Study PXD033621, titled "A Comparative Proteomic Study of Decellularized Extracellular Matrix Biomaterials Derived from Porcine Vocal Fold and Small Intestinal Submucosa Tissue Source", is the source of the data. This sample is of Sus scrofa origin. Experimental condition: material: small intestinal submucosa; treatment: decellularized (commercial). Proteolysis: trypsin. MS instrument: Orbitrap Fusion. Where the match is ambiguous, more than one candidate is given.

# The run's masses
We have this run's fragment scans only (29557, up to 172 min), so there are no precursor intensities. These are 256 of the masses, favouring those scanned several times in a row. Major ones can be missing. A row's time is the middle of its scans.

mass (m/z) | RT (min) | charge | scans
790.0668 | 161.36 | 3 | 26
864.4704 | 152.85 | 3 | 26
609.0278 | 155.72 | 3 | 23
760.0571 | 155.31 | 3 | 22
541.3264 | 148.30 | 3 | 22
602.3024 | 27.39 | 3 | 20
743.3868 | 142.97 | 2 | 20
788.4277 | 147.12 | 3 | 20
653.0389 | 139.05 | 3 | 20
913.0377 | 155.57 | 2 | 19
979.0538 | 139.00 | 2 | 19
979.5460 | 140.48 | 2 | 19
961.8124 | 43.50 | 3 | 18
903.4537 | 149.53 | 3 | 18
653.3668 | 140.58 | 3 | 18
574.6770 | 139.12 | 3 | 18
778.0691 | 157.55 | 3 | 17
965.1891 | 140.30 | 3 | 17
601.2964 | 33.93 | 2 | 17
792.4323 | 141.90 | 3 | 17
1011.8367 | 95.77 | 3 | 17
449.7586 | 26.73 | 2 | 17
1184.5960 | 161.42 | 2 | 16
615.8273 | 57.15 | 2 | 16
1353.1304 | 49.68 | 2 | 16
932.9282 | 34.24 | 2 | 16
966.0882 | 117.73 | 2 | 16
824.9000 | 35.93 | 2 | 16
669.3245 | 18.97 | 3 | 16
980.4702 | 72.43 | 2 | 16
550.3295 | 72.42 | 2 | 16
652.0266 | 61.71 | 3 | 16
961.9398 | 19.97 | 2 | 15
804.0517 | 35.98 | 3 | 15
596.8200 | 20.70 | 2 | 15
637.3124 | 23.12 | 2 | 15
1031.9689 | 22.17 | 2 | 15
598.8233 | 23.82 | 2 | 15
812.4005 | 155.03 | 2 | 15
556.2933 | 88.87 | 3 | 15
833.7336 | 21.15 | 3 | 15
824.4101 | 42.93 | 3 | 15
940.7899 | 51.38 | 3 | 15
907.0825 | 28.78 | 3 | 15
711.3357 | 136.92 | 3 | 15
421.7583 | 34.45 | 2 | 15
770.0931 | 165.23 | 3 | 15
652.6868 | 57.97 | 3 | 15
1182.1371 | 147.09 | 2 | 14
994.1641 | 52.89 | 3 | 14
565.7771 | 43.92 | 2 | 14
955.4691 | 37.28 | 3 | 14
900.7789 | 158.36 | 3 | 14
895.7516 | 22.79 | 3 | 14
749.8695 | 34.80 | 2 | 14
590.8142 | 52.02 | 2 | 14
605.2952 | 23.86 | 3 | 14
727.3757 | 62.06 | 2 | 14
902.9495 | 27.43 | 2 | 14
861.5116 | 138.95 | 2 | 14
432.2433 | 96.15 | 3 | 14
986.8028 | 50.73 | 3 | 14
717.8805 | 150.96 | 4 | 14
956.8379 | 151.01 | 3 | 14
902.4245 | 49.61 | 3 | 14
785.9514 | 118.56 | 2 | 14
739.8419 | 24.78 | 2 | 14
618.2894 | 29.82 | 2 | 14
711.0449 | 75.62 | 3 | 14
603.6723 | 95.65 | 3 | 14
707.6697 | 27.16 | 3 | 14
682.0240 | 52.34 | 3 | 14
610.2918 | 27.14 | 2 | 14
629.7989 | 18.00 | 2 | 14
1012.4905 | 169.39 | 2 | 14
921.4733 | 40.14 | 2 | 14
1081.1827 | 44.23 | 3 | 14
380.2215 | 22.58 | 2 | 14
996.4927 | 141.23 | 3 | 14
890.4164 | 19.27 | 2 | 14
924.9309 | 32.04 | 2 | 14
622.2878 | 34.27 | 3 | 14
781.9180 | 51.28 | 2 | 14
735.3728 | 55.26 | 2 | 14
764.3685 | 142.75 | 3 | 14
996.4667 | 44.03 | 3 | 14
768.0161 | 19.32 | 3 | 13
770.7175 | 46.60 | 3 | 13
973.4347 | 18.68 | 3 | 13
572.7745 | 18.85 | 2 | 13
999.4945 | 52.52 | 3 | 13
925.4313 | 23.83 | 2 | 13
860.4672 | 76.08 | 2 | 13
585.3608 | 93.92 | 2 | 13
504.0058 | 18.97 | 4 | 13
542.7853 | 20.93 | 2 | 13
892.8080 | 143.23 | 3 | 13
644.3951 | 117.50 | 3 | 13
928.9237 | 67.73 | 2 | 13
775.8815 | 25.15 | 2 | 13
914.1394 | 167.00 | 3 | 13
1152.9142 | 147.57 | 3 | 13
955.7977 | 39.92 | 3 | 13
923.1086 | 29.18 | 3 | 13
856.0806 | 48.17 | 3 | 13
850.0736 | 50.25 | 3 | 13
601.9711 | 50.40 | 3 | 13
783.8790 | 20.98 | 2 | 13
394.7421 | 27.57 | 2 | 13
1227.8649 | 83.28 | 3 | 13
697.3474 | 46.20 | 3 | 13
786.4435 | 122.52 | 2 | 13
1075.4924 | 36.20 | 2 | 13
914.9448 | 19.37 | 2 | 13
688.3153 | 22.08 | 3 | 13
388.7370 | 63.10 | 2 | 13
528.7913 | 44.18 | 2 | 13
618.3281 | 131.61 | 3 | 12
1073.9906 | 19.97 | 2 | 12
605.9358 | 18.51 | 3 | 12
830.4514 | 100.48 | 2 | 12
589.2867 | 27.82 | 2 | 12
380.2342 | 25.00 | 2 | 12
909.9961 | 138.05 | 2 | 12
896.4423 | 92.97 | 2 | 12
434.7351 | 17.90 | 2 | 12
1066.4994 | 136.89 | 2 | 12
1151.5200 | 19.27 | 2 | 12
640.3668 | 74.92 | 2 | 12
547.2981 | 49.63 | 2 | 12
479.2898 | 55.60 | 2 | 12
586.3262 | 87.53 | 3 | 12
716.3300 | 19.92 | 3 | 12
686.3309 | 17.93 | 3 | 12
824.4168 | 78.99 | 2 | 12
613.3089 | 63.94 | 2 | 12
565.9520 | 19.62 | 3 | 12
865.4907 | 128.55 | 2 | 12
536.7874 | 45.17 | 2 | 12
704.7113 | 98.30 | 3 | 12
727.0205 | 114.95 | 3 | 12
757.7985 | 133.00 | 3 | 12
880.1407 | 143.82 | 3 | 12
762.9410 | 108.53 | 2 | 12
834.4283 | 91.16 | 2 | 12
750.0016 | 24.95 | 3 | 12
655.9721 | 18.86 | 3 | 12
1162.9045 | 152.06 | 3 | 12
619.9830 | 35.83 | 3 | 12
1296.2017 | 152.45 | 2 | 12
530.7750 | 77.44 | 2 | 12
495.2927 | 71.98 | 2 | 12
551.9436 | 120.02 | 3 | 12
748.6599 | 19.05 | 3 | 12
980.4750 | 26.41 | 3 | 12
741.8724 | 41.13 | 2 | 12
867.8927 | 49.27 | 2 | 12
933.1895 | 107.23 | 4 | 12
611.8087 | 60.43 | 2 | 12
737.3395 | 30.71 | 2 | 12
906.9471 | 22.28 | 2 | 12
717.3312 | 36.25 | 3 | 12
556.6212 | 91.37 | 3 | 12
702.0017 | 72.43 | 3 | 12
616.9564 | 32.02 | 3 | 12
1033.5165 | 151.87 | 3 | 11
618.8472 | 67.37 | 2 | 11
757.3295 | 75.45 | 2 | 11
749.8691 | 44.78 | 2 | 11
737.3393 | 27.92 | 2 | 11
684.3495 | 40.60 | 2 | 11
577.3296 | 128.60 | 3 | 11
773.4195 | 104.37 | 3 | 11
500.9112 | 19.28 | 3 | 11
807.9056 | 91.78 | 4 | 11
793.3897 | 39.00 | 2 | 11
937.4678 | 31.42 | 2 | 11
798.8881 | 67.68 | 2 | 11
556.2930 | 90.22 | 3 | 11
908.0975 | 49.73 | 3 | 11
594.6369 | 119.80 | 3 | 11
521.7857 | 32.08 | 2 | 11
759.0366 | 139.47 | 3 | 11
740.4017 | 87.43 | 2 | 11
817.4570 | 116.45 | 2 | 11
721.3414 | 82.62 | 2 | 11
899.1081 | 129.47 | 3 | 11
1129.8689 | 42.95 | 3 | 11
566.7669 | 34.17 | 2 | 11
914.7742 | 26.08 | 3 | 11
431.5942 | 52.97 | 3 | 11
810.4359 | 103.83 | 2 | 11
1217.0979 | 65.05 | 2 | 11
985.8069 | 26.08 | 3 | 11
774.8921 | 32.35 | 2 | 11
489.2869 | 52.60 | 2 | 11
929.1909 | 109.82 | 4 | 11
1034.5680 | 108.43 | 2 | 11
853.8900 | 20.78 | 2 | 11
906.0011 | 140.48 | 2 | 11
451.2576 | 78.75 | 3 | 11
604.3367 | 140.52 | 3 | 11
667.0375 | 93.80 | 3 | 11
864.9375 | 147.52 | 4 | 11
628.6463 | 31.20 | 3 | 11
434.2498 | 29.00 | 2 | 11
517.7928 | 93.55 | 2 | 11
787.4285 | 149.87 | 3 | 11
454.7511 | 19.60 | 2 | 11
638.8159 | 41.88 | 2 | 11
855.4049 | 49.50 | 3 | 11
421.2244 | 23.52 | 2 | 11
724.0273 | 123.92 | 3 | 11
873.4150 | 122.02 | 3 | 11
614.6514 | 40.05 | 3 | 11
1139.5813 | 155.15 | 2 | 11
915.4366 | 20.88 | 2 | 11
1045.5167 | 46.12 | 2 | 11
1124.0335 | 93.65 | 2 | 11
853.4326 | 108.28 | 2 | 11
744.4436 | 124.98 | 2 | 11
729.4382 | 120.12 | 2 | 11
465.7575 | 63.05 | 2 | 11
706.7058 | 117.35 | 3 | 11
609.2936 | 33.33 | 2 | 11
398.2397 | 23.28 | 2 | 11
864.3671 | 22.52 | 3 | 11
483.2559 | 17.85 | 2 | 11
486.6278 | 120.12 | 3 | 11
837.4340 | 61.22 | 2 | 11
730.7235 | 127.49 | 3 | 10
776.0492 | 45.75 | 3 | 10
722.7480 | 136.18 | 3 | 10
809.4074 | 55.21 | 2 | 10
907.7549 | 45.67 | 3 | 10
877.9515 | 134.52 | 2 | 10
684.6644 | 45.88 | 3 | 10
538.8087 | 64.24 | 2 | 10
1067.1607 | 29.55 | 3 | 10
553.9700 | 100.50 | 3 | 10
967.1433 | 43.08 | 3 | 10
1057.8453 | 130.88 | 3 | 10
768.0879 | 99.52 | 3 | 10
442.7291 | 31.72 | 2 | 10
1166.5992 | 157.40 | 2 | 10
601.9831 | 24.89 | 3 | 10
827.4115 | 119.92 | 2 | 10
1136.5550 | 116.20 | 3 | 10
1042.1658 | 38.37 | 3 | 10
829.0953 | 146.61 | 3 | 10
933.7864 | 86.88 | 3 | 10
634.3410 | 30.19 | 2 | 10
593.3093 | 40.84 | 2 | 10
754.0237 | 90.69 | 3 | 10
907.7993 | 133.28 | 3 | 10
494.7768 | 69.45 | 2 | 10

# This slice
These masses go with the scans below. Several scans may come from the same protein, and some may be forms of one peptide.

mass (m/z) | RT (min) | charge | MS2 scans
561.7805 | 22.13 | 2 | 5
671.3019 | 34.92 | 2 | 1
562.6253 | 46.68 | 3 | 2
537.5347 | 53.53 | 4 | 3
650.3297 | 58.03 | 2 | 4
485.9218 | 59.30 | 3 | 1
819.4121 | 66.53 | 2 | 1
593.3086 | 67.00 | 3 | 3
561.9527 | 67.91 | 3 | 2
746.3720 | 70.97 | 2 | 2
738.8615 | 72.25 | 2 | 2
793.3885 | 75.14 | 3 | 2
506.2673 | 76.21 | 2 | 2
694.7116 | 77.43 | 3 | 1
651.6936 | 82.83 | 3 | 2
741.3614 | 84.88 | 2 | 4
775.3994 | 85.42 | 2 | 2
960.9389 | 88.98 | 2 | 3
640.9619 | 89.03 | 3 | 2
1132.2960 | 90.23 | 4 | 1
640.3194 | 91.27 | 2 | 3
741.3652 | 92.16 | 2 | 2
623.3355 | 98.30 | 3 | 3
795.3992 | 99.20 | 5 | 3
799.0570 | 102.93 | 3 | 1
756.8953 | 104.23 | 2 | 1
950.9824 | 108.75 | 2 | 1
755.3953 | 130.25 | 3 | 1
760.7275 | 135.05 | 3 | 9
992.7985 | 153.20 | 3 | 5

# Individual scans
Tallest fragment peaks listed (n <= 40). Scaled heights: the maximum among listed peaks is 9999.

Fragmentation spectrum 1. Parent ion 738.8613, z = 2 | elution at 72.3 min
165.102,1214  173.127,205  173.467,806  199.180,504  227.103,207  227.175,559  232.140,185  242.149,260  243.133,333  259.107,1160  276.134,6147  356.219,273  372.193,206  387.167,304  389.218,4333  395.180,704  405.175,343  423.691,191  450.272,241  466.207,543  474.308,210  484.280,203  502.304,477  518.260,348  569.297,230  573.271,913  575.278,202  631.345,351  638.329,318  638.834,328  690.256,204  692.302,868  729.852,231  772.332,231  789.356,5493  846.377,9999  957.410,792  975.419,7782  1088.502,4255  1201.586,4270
Assignment: FQLLEGPPEAM(diox)GR (prob. 0.90)
Protein: Rab GDP dissociation inhibitor (GDI1, A0A287BJD1)
Ions assigned: {"internal LL-CO": 199.180, "internal PE": 227.103, "internal LL": 227.175, "y2": 232.140, "internal QL": 242.149, "internal LE": 243.133, "b2-NH3": 259.107, "b2": 276.134, "internal LLE": 356.219, "b3-NH3": 372.193, "b3": 389.218, "y7²⁺": 395.180, "y8²⁺": 423.691, "y4": 466.207, "a4": 474.308, "internal QLLE": 484.280, "b4": 502.304, "b5": 631.345, "y6": 692.302, "prec-H2O²⁺": 729.852, "y7-NH3": 772.332, "y7": 789.356, "y8": 846.377, "y9-H2O": 957.410, "y9": 975.419, "y10": 1088.502, "y11": 1201.586}

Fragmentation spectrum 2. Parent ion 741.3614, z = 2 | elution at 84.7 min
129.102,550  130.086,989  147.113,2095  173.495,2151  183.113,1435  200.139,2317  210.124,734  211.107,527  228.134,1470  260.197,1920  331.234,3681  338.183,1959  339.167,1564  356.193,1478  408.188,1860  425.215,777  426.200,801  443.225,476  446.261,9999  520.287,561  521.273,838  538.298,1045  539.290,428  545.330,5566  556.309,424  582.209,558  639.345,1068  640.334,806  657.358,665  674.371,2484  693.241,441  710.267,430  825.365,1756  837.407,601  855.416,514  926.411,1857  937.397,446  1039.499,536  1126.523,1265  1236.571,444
Assignment: QVQSLTC(triox)EVDALK (prob. 0.90)
Protein: Vimentin (VIM, P02543)
Ions assigned: {"y1-H2O": 129.102, "y1-NH3": 130.086, "y1": 147.113, "a2": 200.139, "b2-H2O": 210.124, "b2-NH3": 211.107, "b2": 228.134, "y2": 260.197, "y3": 331.234, "b3-H2O": 338.183, "b3-NH3": 339.167, "b3": 356.193, "b4-H2O": 425.215, "b4-NH3": 426.200, "b4": 443.225, "y4": 446.261, "b5-H2O": 538.298, "y5": 545.330, "b5": 556.309, "b6-H2O": 639.345, "b6-NH3": 640.334, "b6": 657.358, "y6": 674.371, "y7": 825.365, "y8": 926.411, "b8": 937.397, "y9": 1039.499, "y10": 1126.523, "y11-H2O": 1236.571}

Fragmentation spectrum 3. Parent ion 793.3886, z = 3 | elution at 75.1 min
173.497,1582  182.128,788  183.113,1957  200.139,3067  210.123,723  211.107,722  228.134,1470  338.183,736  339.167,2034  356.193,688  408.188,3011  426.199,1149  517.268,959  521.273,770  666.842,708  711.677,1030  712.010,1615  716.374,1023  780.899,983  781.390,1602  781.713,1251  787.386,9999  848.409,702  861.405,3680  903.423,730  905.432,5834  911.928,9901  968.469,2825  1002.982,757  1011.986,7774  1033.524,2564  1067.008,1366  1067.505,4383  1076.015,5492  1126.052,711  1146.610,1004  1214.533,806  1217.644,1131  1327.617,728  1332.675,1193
Assignment: QVQSLTC(cm)EVDALKGTNESLER (prob. 0.99)
Protein: Vimentin (VIM, P02543)
Ions assigned: {"a2": 200.139, "b2-H2O": 210.123, "b2-NH3": 211.107, "b2": 228.134, "b3-H2O": 338.183, "b3-NH3": 339.167, "b3": 356.193, "b4-NH3": 426.199, "y9²⁺": 517.268, "y12²⁺": 666.842, "y13²⁺": 716.374, "y14²⁺": 780.899, "prec-H2O³⁺": 787.386, "y7": 848.409, "y15²⁺": 861.405, "y16-NH3²⁺": 903.423, "y8": 905.432, "y16²⁺": 911.928, "y17²⁺": 968.469, "y18-H2O²⁺": 1002.982, "y18²⁺": 1011.986, "y9": 1033.524, "y19-H2O²⁺": 1067.008, "y19-NH3²⁺": 1067.505, "y19²⁺": 1076.015, "y10": 1146.610, "b11-H2O": 1214.533, "y11": 1217.644, "b12-H2O": 1327.617, "y12": 1332.675}

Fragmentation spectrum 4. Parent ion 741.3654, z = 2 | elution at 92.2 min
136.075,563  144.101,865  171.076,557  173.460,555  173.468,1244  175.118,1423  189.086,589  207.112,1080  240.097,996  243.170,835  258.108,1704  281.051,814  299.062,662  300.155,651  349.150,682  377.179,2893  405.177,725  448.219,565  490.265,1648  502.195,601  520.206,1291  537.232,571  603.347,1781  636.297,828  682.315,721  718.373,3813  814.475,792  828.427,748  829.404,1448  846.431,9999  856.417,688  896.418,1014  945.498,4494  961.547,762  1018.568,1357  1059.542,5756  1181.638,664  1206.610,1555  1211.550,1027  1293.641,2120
Assignment: STSFNVQDLLSDR (prob. 0.99)
Protein: Myosin light chain kinase, smooth muscle (A0A8D1CAG3)
Ions assigned: {"b2-H2O": 171.076, "y1": 175.118, "b2": 189.086, "b3-H2O": 258.108, "internal SFN": 349.150, "y3": 377.179, "b4-H2O": 405.177, "internal SFNV": 448.219, "y4": 490.265, "b5-NH3": 520.206, "b5": 537.232, "y5": 603.347, "b6": 636.297, "y6": 718.373, "y7-H2O": 828.427, "y7-NH3": 829.404, "y7": 846.431, "y8": 945.498, "y9": 1059.542, "y10": 1206.610, "y11": 1293.641}

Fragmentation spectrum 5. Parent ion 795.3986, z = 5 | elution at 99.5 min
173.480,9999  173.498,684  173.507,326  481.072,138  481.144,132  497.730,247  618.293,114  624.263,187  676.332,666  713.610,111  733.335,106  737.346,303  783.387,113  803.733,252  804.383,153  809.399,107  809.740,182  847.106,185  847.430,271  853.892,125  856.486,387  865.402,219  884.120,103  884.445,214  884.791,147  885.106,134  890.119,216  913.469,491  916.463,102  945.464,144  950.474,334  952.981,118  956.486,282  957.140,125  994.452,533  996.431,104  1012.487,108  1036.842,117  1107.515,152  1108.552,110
Assignment: LHDEEIQELQAQIQEQH(ox)VQIDM(ox)DVSKPDLTAALR (prob. 0.25)
Protein: Vimentin (VIM, P02543), if the peptide is right
Ions assigned: {"b8²⁺": 497.730, "b10²⁺": 618.293, "b5": 624.263, "b6": 737.346, "b20³⁺": 809.399, "b20³⁺ M+1": 809.740, "y22³⁺": 847.106, "y8": 856.486, "b7": 865.402, "y24³⁺": 913.469, "b8": 994.452, "y27³⁺": 1036.842, "b9": 1107.515}

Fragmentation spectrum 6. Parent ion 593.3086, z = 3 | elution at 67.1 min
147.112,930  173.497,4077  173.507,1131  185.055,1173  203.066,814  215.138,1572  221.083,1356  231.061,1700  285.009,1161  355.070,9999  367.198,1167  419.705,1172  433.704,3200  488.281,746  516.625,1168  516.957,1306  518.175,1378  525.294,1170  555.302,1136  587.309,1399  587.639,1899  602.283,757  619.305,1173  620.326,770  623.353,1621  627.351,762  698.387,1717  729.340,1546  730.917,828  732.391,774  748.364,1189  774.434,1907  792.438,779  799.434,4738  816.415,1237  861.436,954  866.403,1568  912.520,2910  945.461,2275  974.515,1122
Assignment: DDSSKPVHLTAFLGYK (prob. 0.99)
Protein: Large ribosomal subunit protein uL3 (RPL3, Q29293)
Ions assigned: {"y1": 147.112, "a2": 203.066, "internal LT": 215.138, "b2": 231.061, "y3": 367.198, "b8²⁺": 433.704, "y14³⁺": 516.625, "y14³⁺ M+1": 516.957, "y9²⁺": 525.294, "prec-H2O³⁺": 587.309, "prec-NH3³⁺": 587.639, "y11²⁺": 623.353, "y5": 627.351, "y6": 698.387, "b7": 729.340, "y13²⁺": 730.917, "y14²⁺": 774.434, "y7": 799.434, "b15²⁺": 816.415, "b8": 866.403, "y8": 912.520}

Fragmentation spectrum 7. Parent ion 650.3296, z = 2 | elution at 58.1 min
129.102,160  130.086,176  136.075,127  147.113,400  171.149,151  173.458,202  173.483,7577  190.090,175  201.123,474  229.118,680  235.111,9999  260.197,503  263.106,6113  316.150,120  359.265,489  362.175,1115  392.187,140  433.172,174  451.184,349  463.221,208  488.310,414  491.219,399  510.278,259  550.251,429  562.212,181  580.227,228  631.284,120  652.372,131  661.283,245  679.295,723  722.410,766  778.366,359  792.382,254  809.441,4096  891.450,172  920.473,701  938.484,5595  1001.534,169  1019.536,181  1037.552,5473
Assignment: M(diox)VVESAYEVIK (prob. 0.85)
Protein: Ceruloplasmin (I3VKE6)
Ions assigned: {"y1-H2O": 129.102, "y1-NH3": 130.086, "immonium Y": 136.075, "y1": 147.113, "internal VE-CO": 201.123, "internal VE": 229.118, "a2": 235.111, "y2": 260.197, "b2": 263.106, "internal VES": 316.150, "y3": 359.265, "b3": 362.175, "internal ESAY": 451.184, "a4": 463.221, "y4": 488.310, "b4": 491.219, "y9-H2O²⁺": 510.278, "y6": 722.410, "y7": 809.441, "y8-H2O": 920.473, "y8": 938.484, "y9-H2O": 1019.536, "y9": 1037.552}

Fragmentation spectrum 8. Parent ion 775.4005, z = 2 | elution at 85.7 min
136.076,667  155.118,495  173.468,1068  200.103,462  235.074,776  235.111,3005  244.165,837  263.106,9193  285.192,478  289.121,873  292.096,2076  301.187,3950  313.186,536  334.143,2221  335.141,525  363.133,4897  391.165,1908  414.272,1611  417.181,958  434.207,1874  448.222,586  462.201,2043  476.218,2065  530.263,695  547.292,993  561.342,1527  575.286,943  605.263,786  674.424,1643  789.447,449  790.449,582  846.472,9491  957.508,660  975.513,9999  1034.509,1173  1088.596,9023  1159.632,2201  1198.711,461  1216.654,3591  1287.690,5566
Assignment: VM(diox)AGALEGDIFIGPK (prob. 0.45); VM(diox)AGALEGDLFIGPK (prob. 0.45)
The sequence fits with Ile and with Leu.
Protein: Alpha-centractin (ACTR1A, F2Z5G5)
Ions assigned under the best match: {"internal AGA": 200.103, "internal M(diox)A": 235.074, "a2": 235.111, "y2": 244.165, "b2": 263.106, "internal M(diox)AG": 292.096, "y3": 301.187, "internal AGAL": 313.186, "b3": 334.143, "internal M(diox)AGA": 363.133, "b4": 391.165, "y4": 414.272, "a5": 434.207, "b5": 462.201, "a6": 547.292, "y5": 561.342, "b6": 575.286, "y6": 674.424, "y7": 789.447, "y8": 846.472, "y9-H2O": 957.508, "y9": 975.513, "y10": 1088.596, "y11": 1159.632, "y12": 1216.654, "y13": 1287.690}

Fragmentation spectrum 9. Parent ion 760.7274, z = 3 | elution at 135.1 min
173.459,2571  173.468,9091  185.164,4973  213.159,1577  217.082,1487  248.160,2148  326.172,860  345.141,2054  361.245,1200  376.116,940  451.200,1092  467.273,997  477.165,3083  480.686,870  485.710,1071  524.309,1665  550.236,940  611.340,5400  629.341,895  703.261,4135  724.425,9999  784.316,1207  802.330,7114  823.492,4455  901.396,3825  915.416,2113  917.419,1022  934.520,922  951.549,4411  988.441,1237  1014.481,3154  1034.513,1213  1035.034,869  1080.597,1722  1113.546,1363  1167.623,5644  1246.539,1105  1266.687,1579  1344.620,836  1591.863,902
Assignment: LVPDM(diox)TPEVVSEQVISYLTK (prob. 0.85)
Protein: Cytosolic non-specific dipeptidase (CNDP2, F1SNL7)
Ions assigned: {"a2": 185.164, "b2": 213.159, "internal SE": 217.082, "y2": 248.160, "internal PEV": 326.172, "internal SEQ": 345.141, "y3": 361.245, "internal PDM(diox)": 376.116, "y8-H2O²⁺": 467.273, "internal PDM(diox)T": 477.165, "y4": 524.309, "y5": 611.340, "internal PDM(diox)TPE": 703.261, "y6": 724.425, "y7": 823.492, "b8": 915.416, "y8-NH3": 934.520, "y8": 951.549, "b9": 1014.481, "y18²⁺": 1034.513, "y9": 1080.597, "b10": 1113.546, "y10": 1167.623, "y11": 1266.687, "y14": 1591.863}

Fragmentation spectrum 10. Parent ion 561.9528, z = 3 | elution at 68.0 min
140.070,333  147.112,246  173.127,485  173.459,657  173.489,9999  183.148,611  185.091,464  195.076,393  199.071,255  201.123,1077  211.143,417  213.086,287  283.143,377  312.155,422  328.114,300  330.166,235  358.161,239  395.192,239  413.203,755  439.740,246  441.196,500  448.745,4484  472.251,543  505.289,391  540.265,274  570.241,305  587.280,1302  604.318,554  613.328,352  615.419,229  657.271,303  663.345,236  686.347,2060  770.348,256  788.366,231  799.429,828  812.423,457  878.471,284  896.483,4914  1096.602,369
Assignment: ETN(deam)LESLPLVDTHSK (prob. 0.98)
Protein: Vimentin (VIM, P02543)
Ions assigned: {"y1": 147.112, "internal SL-CO": 173.127, "internal LP-CO": 183.148, "internal SL": 201.123, "internal LP": 211.143, "b2-H2O": 213.086, "internal TN(deam)L-H2O": 312.155, "b3-H2O": 328.114, "internal TN(deam)L": 330.166, "internal N(deam)LE": 358.161, "y8-H2O²⁺": 439.740, "b4-H2O": 441.196, "y8²⁺": 448.745, "y4": 472.251, "y9²⁺": 505.289, "b5-H2O": 570.241, "y5": 587.280, "y11-H2O²⁺": 604.318, "y11²⁺": 613.328, "b6-H2O": 657.271, "internal PLVDTH": 663.345, "y6": 686.347, "b7-H2O": 770.348, "b7": 788.366, "y7": 799.429, "y8-H2O": 878.471, "y8": 896.483, "y10": 1096.602}

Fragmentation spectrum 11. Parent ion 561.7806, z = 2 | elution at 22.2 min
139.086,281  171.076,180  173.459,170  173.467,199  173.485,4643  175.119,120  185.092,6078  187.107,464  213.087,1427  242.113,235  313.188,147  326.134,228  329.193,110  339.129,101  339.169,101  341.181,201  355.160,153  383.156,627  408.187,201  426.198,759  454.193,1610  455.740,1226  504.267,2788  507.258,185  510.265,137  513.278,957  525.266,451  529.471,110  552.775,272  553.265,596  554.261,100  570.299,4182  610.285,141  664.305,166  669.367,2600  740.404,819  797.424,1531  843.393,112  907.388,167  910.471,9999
Assignment: unidentified

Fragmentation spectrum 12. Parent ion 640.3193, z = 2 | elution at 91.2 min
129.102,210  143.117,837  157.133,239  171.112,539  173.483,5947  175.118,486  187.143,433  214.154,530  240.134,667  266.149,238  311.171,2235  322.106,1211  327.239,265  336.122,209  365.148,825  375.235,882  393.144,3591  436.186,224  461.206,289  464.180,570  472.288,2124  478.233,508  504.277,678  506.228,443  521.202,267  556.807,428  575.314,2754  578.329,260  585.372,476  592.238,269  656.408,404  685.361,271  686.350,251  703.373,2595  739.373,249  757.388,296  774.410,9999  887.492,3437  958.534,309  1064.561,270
Assignment: GLC(triox)AIAQAESLR (prob. 0.90)
Protein: Small ribosomal subunit protein uS3 (RPS3, Q0Z8U2)
Ions assigned: {"a2": 143.117, "b2": 171.112, "y1": 175.118, "b3": 322.106, "internal LC(triox)A": 336.122, "a4": 365.148, "y3": 375.235, "b4": 393.144, "a5": 478.233, "y4": 504.277, "b5": 506.228, "y5": 575.314, "y6-H2O": 685.361, "y6-NH3": 686.350, "y6": 703.373, "y7-NH3": 757.388, "y7": 774.410, "y8": 887.492, "y9": 958.534}

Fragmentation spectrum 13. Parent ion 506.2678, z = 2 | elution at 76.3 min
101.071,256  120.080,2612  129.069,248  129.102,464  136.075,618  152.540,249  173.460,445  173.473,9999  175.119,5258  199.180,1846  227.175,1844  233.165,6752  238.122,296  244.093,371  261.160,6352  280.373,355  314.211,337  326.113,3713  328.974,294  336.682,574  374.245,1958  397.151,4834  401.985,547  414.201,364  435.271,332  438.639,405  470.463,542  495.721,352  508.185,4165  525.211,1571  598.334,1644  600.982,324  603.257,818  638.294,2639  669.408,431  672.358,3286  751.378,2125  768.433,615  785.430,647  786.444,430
Assignment: LFIIQAC(triox)R (prob. 0.45); IFIIQAC(triox)R (prob. 0.45)
The sequence fits with Ile and with Leu.
Protein: Caspase-6 (CASP6, A0A8D1FVV0)
Ions assigned under the best match: {"immonium Q": 101.071, "immonium F": 120.080, "y1": 175.119, "internal II-CO": 199.180, "internal II": 227.175, "a2": 233.165, "b2": 261.160, "y2": 326.113, "b3": 374.245, "y3": 397.151, "y4-NH3": 508.185, "y4": 525.211, "y5": 638.294, "y6": 751.378}

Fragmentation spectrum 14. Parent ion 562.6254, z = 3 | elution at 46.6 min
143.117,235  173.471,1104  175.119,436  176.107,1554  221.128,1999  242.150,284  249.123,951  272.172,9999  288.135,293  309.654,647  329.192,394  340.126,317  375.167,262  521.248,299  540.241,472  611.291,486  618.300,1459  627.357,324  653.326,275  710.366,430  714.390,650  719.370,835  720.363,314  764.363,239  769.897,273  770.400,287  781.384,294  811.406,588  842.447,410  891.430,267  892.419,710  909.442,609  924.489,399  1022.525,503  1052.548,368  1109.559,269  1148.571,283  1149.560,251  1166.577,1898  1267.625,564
Assignment: FTGSIQQLTVHSDPR (prob. 0.99)
Protein: Collagen alpha-1(XV) chain (A0A480RME8)
Ions assigned: {"y1": 175.119, "a2": 221.128, "internal IQ": 242.150, "b2": 249.123, "y2": 272.172, "b3-H2O": 288.135, "internal HSD": 340.126, "b4-H2O": 375.167, "y5": 611.291, "y13²⁺": 719.370, "y14²⁺": 769.897, "y14²⁺ M+1": 770.400, "y7": 811.406, "y8": 924.489, "y9": 1052.548}

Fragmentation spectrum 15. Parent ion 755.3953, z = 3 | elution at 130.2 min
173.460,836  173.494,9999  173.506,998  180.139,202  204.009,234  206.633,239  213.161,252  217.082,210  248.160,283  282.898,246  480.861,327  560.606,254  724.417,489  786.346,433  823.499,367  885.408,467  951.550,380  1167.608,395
Relative to scan 9, this peptide measures about 16.00 Da lighter. Recurring here: that scan's b2, y2, y6, y7, y8 and y10.
Assignment: LVPDM(ox)TPEVVSEQVISYLTK (prob. 0.90)
Protein: Cytosolic non-specific dipeptidase (CNDP2, F1SNL7)
Ions assigned: {"b2": 213.161, "y2": 248.160, "y6": 724.417, "y7": 823.499, "y8": 951.550, "y10": 1167.608}

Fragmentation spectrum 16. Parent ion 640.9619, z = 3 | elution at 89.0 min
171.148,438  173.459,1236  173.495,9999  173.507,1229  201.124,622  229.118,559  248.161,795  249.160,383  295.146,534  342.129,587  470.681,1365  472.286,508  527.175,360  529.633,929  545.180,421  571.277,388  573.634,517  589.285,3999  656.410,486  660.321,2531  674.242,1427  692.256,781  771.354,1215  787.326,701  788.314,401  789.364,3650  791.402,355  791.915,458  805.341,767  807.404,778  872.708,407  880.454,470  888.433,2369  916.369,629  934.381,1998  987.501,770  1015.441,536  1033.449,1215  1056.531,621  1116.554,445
Assignment: EGDDQFLEVVEAPEDTK (prob. 0.99)
Protein: Alpha-1-B glycoprotein (A0A8D1N9D4)
Ions assigned: {"internal EV-CO": 201.124, "internal EV": 229.118, "y2": 248.161, "y5²⁺": 295.146, "internal PED": 342.129, "b5-H2O": 527.175, "b5": 545.180, "y5-H2O": 571.277, "y5": 589.285, "y6": 660.321, "b6-H2O": 674.242, "b6": 692.256, "y7-H2O": 771.354, "b7-H2O": 787.326, "b7-NH3": 788.314, "y7": 789.364, "b7": 805.341, "y8": 888.433, "b8-H2O": 916.369, "b8": 934.381, "y9": 987.501, "b9-H2O": 1015.441, "b9": 1033.449, "y10": 1116.554}

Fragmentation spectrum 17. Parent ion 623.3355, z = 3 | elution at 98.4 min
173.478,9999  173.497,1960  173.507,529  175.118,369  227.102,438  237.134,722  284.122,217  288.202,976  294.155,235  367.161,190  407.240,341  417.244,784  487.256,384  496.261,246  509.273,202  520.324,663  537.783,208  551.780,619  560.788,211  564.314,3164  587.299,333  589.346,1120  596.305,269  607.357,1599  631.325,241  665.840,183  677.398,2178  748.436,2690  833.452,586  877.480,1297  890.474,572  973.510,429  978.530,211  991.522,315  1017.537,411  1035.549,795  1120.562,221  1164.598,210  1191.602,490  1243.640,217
Assignment: VHGLLSPEGTEALFELR (prob. 0.99)
Protein: Alpha-1-B glycoprotein (A0A8D1N9D4)
Ions assigned: {"y1": 175.118, "internal PE": 227.102, "b2": 237.134, "internal PEG": 284.122, "y2": 288.202, "b3": 294.155, "b4": 407.240, "y3": 417.244, "b10-H2O²⁺": 487.256, "b10²⁺": 496.261, "y9-H2O²⁺": 509.273, "b5": 520.324, "b11-H2O²⁺": 551.780, "b11²⁺": 560.788, "y4": 564.314, "b12-H2O²⁺": 587.299, "b6-H2O": 589.346, "b12²⁺": 596.305, "b6": 607.357, "y11²⁺": 631.325, "y12-H2O²⁺": 665.840, "y5": 677.398, "y6": 748.436, "b8": 833.452, "y7": 877.480, "b9": 890.474, "b10-H2O": 973.510, "y8": 978.530, "b10": 991.522, "y9-H2O": 1017.537, "y9": 1035.549, "b11": 1120.562, "y10": 1164.598, "b12": 1191.602, "y11-H2O": 1243.640}

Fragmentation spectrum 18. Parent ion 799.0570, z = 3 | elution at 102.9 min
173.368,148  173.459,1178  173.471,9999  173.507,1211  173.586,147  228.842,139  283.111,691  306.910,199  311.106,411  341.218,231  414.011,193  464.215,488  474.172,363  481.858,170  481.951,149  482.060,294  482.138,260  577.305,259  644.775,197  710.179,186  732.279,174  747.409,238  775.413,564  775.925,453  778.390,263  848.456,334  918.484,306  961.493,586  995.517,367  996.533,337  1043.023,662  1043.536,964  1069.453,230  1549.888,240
Assignment: M(ox)YYSAVDPTKDIFTGLIGPM(diox)K (prob. 0.40)
Protein: Ceruloplasmin (I3VKE6), if the peptide is right
Ions assigned: {"a2": 283.111, "b2": 311.106, "internal GLIG": 341.218, "y4": 464.215, "b3": 474.172, "y5": 577.305, "y7": 747.409, "y14²⁺": 775.413, "y8": 848.456, "y18²⁺": 961.493, "y9": 995.517, "y19²⁺": 1043.023}

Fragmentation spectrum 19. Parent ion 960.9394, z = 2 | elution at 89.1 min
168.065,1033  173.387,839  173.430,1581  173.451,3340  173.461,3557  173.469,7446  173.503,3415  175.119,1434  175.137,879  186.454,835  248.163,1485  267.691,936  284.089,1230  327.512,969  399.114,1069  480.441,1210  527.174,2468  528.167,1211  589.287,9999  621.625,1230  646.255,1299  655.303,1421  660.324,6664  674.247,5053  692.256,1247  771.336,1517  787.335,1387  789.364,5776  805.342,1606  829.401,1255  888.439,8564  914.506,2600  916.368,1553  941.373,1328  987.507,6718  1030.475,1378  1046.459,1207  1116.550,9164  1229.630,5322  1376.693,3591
Same neutral mass as scan 16, in a different charge state and at about the same time. Shared peaks include that scan's b7, y2, y5, y6, y7, y8, y9 and y10.
Assignment: EGDDQFLEVVEAPEDTK (prob. 0.99)
Protein: Alpha-1-B glycoprotein (A0A8D1N9D4)
Ions assigned: {"y2": 248.163, "b3-H2O": 284.089, "b4-H2O": 399.114, "b5-H2O": 527.174, "b5-NH3": 528.167, "y5": 589.287, "y6": 660.324, "b6-H2O": 674.247, "b6": 692.256, "b7-H2O": 787.335, "y7": 789.364, "b7": 805.342, "y8": 888.439, "b8-H2O": 916.368, "y9": 987.507, "y10": 1116.550, "y11": 1229.630, "y12": 1376.693}

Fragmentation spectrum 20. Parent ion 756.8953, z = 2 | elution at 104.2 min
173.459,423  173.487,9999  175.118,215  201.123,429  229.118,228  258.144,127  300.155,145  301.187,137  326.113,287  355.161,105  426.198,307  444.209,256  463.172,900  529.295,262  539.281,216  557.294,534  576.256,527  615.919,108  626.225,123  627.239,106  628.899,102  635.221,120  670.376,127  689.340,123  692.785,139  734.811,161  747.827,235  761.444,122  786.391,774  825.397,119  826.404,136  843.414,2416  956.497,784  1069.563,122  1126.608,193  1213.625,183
Assignment: DIASGLIGPLIHC(triox)R (prob. 0.90)
Protein: Ceruloplasmin (I3VKE6)
Ions assigned: {"y1": 175.118, "a2": 201.123, "b2": 229.118, "internal SGL": 258.144, "b3": 300.155, "y2": 326.113, "b5-H2O": 426.198, "b5": 444.209, "y3": 463.172, "a6": 529.295, "b6-H2O": 539.281, "b6": 557.294, "y4": 576.256, "b7": 670.376, "y5": 689.340, "y6": 786.391, "y7": 843.414, "y8": 956.497, "y10": 1126.608, "y11": 1213.625}

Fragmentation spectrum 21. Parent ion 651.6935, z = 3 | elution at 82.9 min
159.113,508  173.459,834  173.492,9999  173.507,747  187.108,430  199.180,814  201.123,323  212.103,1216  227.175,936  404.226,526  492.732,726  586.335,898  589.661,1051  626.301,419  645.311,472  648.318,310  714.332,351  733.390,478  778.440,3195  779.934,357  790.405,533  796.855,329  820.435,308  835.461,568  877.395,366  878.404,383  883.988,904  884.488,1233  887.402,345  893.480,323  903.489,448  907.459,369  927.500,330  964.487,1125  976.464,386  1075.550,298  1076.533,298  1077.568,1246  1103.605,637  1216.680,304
Assignment: VSPNPELLSLLQNSEGKK (prob. 0.90)
Protein: Synaptopodin-2 (SYNPO2, A0A4X1V8J5)
Ions assigned: {"a2": 159.113, "b2": 187.108, "y16³⁺": 589.661, "y6-NH3": 645.311, "y14²⁺": 778.440, "y7": 790.405, "y15²⁺": 835.461, "y16²⁺": 883.988, "y16²⁺ M+1": 884.488, "y8": 903.489, "y17²⁺": 927.500, "y10": 1103.605, "y11": 1216.680}

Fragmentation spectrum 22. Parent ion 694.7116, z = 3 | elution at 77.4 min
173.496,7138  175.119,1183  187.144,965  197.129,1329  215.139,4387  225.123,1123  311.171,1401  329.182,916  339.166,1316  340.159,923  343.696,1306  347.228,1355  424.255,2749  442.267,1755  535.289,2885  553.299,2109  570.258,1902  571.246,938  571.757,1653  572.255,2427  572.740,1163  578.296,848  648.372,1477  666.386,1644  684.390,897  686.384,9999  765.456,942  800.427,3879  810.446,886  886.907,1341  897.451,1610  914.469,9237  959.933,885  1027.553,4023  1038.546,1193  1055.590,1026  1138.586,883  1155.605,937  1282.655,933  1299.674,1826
Assignment: ELGGITIVGSQINNPNQSIK (prob. 0.90)
Protein: Armadillo repeat containing 10 (ARMC10, A0A4X1VD05)
Ions assigned: {"a2": 215.139, "b2-H2O": 225.123, "internal SQI-H2O": 311.171, "internal SQI": 329.182, "b4-H2O": 339.166, "internal PNQ": 340.159, "y6²⁺": 343.696, "y3": 347.228, "b6-H2O": 553.299, "b7-H2O": 666.386, "b7": 684.390, "y6": 686.384, "b8-H2O": 765.456, "y7": 800.427, "y8-NH3": 897.451, "y8": 914.469, "y9": 1027.553, "b11-NH3": 1038.546, "b11": 1055.590, "y10-NH3": 1138.586, "y10": 1155.605, "y12-NH3": 1282.655, "y12": 1299.674}

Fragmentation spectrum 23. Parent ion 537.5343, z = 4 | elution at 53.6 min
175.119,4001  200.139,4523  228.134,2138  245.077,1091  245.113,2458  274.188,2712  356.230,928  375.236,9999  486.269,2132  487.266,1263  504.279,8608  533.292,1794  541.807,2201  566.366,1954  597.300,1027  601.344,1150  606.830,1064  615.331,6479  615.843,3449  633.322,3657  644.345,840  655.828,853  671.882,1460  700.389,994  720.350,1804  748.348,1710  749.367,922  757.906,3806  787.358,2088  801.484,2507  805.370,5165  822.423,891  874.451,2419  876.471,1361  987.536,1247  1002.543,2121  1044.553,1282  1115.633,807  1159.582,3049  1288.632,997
Assignment: NLKPIKPM(diox)QFLGDEETVR (prob. 0.85)
Protein: Phosphoglycerate mutase (PGAM1, A0A8D0Z3F2)
Ions assigned: {"y1": 175.119, "a2": 200.139, "b2": 228.134, "internal DE": 245.077, "y2": 274.188, "b3": 356.230, "y3": 375.236, "y4-H2O": 486.269, "y4": 504.279, "b9-NH3²⁺": 533.292, "b9²⁺": 541.807, "b5": 566.366, "b10-NH3²⁺": 606.830, "y5": 633.322, "b11²⁺": 671.882, "b12²⁺": 700.389, "y6": 748.348, "b13²⁺": 757.906, "y7-H2O": 787.358, "y7": 805.370, "b14²⁺": 822.423}

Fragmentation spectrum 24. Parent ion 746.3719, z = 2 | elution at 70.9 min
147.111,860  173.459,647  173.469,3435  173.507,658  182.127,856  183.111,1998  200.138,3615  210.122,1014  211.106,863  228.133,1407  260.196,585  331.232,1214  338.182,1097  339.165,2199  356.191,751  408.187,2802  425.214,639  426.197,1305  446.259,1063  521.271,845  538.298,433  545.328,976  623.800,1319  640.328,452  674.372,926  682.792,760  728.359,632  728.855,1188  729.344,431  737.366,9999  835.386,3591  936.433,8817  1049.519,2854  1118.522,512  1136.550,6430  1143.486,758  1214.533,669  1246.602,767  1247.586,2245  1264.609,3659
Against scan 2, the neutral mass is about 10.02 Da heavier. The peaks in common include scan 2's b2, b3, y1, y2, y3, y4, y5 and y6. Moved by the same mass: that scan's y7 to 835.386, y8 to 936.433, y9 to 1049.519, y10 to 1136.550.
Assignment: QVQSLTC(cm)EVDALK (prob. 0.99)
Protein: Vimentin (VIM, P02543)
Ions assigned: {"y1": 147.111, "a2": 200.138, "b2-H2O": 210.122, "b2-NH3": 211.106, "b2": 228.133, "y2": 260.196, "y3": 331.232, "b3-H2O": 338.182, "b3-NH3": 339.165, "b3": 356.191, "b4-H2O": 425.214, "b4-NH3": 426.197, "y4": 446.259, "b5-H2O": 538.298, "y5": 545.328, "y11-H2O²⁺": 623.800, "b6-NH3": 640.328, "y6": 674.372, "prec-H2O²⁺": 737.366, "y7": 835.386, "y8": 936.433, "y9": 1049.519, "y10": 1136.550, "b10-H2O": 1143.486, "b11-H2O": 1214.533, "y11-H2O": 1246.602, "y11-NH3": 1247.586, "y11": 1264.609}

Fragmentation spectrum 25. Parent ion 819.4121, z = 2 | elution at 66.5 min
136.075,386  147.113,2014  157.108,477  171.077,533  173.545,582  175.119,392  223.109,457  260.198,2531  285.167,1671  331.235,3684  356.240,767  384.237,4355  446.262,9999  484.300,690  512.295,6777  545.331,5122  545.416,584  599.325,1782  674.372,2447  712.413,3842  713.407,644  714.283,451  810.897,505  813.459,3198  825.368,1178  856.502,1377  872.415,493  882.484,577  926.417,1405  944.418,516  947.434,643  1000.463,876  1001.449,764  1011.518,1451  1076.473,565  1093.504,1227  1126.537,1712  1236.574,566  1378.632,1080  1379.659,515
Relative to scan 2, the neutral mass is about 156.10 Da heavier. The peaks in common include scan 2's y2, y3, y4, y5, y6, y7, y8 and y10. Moved by the same mass: scan 2's b2 to 384.237 (b3 here), b3 to 512.295 (b4 here), b4 to 599.325 (b5 here), b5 to 712.413 (b6 here), b6 to 813.459 (b7 here).
Assignment: RQVQSLTC(triox)EVDALK (prob. 0.90)
Protein: Vimentin (VIM, P02543)
Ions assigned: {"y1": 147.113, "y2": 260.198, "b2": 285.167, "y3": 331.235, "a3": 356.240, "b3": 384.237, "y4": 446.262, "a4": 484.300, "b4": 512.295, "y5": 545.331, "b5": 599.325, "y6": 674.372, "b6": 712.413, "prec-NH3²⁺": 810.897, "b7": 813.459, "y7": 825.368, "y8": 926.417, "b8-NH3": 947.434, "b9-NH3": 1076.473, "b9": 1093.504, "y10": 1126.537, "y11-H2O": 1236.574, "b12": 1378.632}

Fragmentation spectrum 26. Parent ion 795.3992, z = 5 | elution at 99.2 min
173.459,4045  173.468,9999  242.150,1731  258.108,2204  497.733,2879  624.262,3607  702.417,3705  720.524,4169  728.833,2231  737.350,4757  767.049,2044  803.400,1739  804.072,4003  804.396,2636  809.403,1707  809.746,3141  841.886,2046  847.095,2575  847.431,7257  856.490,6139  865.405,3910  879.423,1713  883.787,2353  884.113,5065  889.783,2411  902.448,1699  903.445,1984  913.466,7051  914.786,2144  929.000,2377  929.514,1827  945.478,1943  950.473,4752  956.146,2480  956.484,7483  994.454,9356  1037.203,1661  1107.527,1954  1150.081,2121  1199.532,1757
Assignment: LHDEEIQELQAQIQEQH(ox)VQIDM(ox)DVSKPDLTAALR (prob. 0.30)
Protein: Vimentin (VIM, P02543), if the peptide is right
Ions assigned: {"b8²⁺": 497.733, "b5": 624.262, "b6": 737.350, "b20³⁺": 809.403, "y22³⁺": 847.095, "y22³⁺ M+1": 847.431, "y8": 856.490, "b7": 865.405, "y23³⁺": 889.783, "y24³⁺": 913.466, "y25³⁺": 956.146, "y25³⁺ M+1": 956.484, "b8": 994.454, "b9": 1107.527}

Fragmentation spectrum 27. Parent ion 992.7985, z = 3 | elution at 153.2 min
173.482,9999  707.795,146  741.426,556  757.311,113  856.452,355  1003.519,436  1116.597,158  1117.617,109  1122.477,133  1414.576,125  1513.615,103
Assignment: TVGM(diox)VAGDEETYEVFAELFDPVIQER (prob. 0.35)
Protein: Creatine kinase U-type, mitochondrial (CKMT1, Q29577), if the peptide is right
Ions assigned: {"y6": 741.426, "y7": 856.452, "y8": 1003.519, "y9": 1116.597, "b11": 1122.477, "b13": 1414.576, "b14": 1513.615}

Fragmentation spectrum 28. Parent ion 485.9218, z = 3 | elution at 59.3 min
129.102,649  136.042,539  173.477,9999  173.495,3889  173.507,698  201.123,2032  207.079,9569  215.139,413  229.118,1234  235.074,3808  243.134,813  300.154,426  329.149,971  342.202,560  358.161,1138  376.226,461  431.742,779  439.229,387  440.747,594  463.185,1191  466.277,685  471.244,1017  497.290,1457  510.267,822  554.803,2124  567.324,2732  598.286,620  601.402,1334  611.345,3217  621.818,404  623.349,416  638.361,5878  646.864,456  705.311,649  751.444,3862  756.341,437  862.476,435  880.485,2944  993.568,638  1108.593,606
Assignment: M(diox)ALDIEIATYRK (prob. 0.90)
Protein: Vimentin (VIM, P02543)
Ions assigned: {"y1-H2O": 129.102, "a1": 136.042, "internal LD-CO": 201.123, "a2": 207.079, "internal IE-CO": 215.139, "internal LD": 229.118, "b2": 235.074, "internal IE": 243.134, "internal ALD": 300.154, "internal LDI": 342.202, "internal DIE": 358.161, "y6²⁺": 376.226, "y7-H2O²⁺": 431.742, "y7²⁺": 440.747, "b4": 463.185, "y3": 466.277, "internal LDIE": 471.244, "y8²⁺": 497.290, "y9²⁺": 554.803, "y4": 567.324, "y10²⁺": 611.345, "y5": 638.361, "y11²⁺": 646.864, "b6": 705.311, "y6": 751.444, "y7-H2O": 862.476, "y7": 880.485, "y8": 993.568, "y9": 1108.593}

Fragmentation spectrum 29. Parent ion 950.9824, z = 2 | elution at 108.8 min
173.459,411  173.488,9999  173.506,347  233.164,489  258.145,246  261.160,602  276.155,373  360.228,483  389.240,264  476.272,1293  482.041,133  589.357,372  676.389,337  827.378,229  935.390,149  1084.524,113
Assignment: FIVLSQEGSLC(triox)SISIEK (prob. 0.90)
Protein: Myosin light chain kinase, smooth muscle (A0A8D1CAG3)
Ions assigned: {"a2": 233.164, "y2-H2O": 258.145, "b2": 261.160, "y2": 276.155, "b3": 360.228, "y3": 389.240, "y4": 476.272, "y5": 589.357, "y6": 676.389, "y7": 827.378, "y10": 1084.524}

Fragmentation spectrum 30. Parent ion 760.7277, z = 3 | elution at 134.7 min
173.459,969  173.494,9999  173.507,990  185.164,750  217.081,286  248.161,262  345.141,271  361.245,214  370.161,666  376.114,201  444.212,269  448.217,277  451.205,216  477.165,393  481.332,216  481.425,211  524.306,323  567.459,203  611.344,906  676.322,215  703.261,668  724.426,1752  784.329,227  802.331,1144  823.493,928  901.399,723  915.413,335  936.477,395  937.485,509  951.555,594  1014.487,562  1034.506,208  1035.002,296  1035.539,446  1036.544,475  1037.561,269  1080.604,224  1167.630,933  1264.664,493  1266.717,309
Assignment: LVPDM(ox)TP(ox)EVVSEQVISYLTK (prob. 0.30); LVP(ox)DM(ox)TPEVVSEQVISYLTK (prob. 0.30); LVP(ox)DMTP(ox)EVVSEQVISYLTK (prob. 0.10)
These differ only in where the modification sits.
Protein: Cytosolic non-specific dipeptidase (CNDP2, F1SNL7), if the peptide is right
Ions assigned under the best match: {"a2": 185.164, "y2": 248.161, "internal SEQ": 345.141, "y3": 361.245, "internal VSEQ": 444.212, "internal DM(ox)TP(ox)": 477.165, "y4": 524.306, "y5": 611.344, "internal PDM(ox)TP(ox)E": 703.261, "y6": 724.426, "y7": 823.493, "b8": 915.413, "y8": 951.555, "b9": 1014.487, "y18²⁺": 1034.506, "y18²⁺ M+1": 1035.002, "y9": 1080.604, "y10": 1167.630, "y11": 1266.717}

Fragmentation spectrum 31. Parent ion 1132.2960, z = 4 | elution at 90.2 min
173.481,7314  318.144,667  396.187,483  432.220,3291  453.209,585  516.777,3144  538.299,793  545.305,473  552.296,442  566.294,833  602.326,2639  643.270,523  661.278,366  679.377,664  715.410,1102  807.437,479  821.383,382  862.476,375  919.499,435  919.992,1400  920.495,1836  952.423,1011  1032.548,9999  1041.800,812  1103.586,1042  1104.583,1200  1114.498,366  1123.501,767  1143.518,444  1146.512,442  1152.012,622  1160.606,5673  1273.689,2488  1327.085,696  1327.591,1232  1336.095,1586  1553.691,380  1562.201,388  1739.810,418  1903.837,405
Assignment: not identified

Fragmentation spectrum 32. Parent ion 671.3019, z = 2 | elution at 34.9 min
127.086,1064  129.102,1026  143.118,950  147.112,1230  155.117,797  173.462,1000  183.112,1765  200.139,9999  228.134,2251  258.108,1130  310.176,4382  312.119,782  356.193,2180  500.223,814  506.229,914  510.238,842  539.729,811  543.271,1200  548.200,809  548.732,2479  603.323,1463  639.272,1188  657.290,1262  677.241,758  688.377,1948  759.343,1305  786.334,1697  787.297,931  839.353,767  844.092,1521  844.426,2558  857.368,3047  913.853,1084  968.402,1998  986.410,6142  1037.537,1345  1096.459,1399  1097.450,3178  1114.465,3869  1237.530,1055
Assignment: NLQEAEEW(diox)YK (prob. 0.90)
Protein: Vimentin (VIM, P02543)
Ions assigned: {"y1-H2O": 129.102, "y1": 147.112, "a2": 200.139, "b2": 228.134, "internal QE": 258.108, "y2": 310.176, "b3": 356.193, "y3-H2O": 510.238, "internal AEEW(diox)": 548.200, "y8-H2O²⁺": 548.732, "y4-H2O": 639.272, "y4": 657.290, "y5": 786.334, "y6-H2O": 839.353, "y6": 857.368, "y7-H2O": 968.402, "y7": 986.410, "y8-H2O": 1096.459, "y8-NH3": 1097.450, "y8": 1114.465}

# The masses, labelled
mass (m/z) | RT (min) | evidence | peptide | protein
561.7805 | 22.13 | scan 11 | not assigned | -
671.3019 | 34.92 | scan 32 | NLQEAEEW(diox)YK | VIM
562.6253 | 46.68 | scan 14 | FTGSIQQLTVHSDPR | Collagen alpha-1(XV) chain (A0A480RME8)
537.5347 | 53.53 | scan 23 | NLKPIKPM(diox)QFLGDEETVR | PGAM1
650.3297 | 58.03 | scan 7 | M(diox)VVESAYEVIK | Ceruloplasmin (I3VKE6)
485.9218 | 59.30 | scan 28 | M(diox)ALDIEIATYRK | VIM
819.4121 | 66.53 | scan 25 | RQVQSLTC(triox)EVDALK | VIM
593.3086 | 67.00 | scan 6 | DDSSKPVHLTAFLGYK | RPL3
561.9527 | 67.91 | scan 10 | ETN(deam)LESLPLVDTHSK | VIM
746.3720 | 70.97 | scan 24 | QVQSLTC(cm)EVDALK | VIM
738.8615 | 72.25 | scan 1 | FQLLEGPPEAM(diox)GR | GDI1
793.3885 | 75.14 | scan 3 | QVQSLTC(cm)EVDALKGTNESLER | VIM
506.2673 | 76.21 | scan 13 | LFIIQAC(triox)R (I or L uncertain) | CASP6
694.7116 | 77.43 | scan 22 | ELGGITIVGSQINNPNQSIK | ARMC10
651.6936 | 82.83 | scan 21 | VSPNPELLSLLQNSEGKK | SYNPO2
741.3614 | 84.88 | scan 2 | QVQSLTC(triox)EVDALK | VIM
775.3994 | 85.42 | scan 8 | VM(diox)AGALEGDIFIGPK (I or L uncertain) | ACTR1A
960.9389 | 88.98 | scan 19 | EGDDQFLEVVEAPEDTK | Alpha-1-B glycoprotein (A0A8D1N9D4)
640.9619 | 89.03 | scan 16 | EGDDQFLEVVEAPEDTK | Alpha-1-B glycoprotein (A0A8D1N9D4)
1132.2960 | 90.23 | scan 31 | not assigned | -
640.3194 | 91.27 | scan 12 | GLC(triox)AIAQAESLR | RPS3
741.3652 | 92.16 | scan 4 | STSFNVQDLLSDR | Myosin light chain kinase, smooth muscle (A0A8D1CAG3)
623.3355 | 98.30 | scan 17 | VHGLLSPEGTEALFELR | Alpha-1-B glycoprotein (A0A8D1N9D4)
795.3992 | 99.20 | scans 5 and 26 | LHDEEIQELQAQIQEQH(ox)VQIDM(ox)DVSKPDLTAALR (only a guess) | VIM, if the peptide is right
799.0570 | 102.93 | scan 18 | M(ox)YYSAVDPTKDIFTGLIGPM(diox)K (only a guess) | Ceruloplasmin (I3VKE6), if the peptide is right
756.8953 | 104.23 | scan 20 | DIASGLIGPLIHC(triox)R | Ceruloplasmin (I3VKE6)
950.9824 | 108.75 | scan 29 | FIVLSQEGSLC(triox)SISIEK | Myosin light chain kinase, smooth muscle (A0A8D1CAG3)
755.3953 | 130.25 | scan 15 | LVPDM(ox)TPEVVSEQVISYLTK | CNDP2
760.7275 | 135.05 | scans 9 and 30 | LVPDM(diox)TPEVVSEQVISYLTK | CNDP2
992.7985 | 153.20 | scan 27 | TVGM(diox)VAGDEETYEVFAELFDPVIQER (only a guess) | CKMT1, if the peptide is right

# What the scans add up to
- Scans 2, 3, 10, 24, 25, 28 and 32: 6 peptides of Vimentin (VIM, P02543). These scans cover residues 283-292, 321-342, 391-402 and 425-439 of its 466 residues. Scans 5 and 26 may belong here too.
- Scans 4 and 29: 2 peptides of Myosin light chain kinase, smooth muscle (A0A8D1CAG3). These scans cover residues 1226-1242 and 1469-1481 of its 1999 residues.
- Scans 7 and 20: 2 peptides of Ceruloplasmin (I3VKE6). These scans cover residues 188-201 and 1000-1010 of its 1100 residues. Scan 18 may belong here too.
- Scans 16, 17 and 19: 2 peptides of Alpha-1-B glycoprotein (A0A8D1N9D4). These scans cover residues 156-172 and 354-370 of its 500 residues.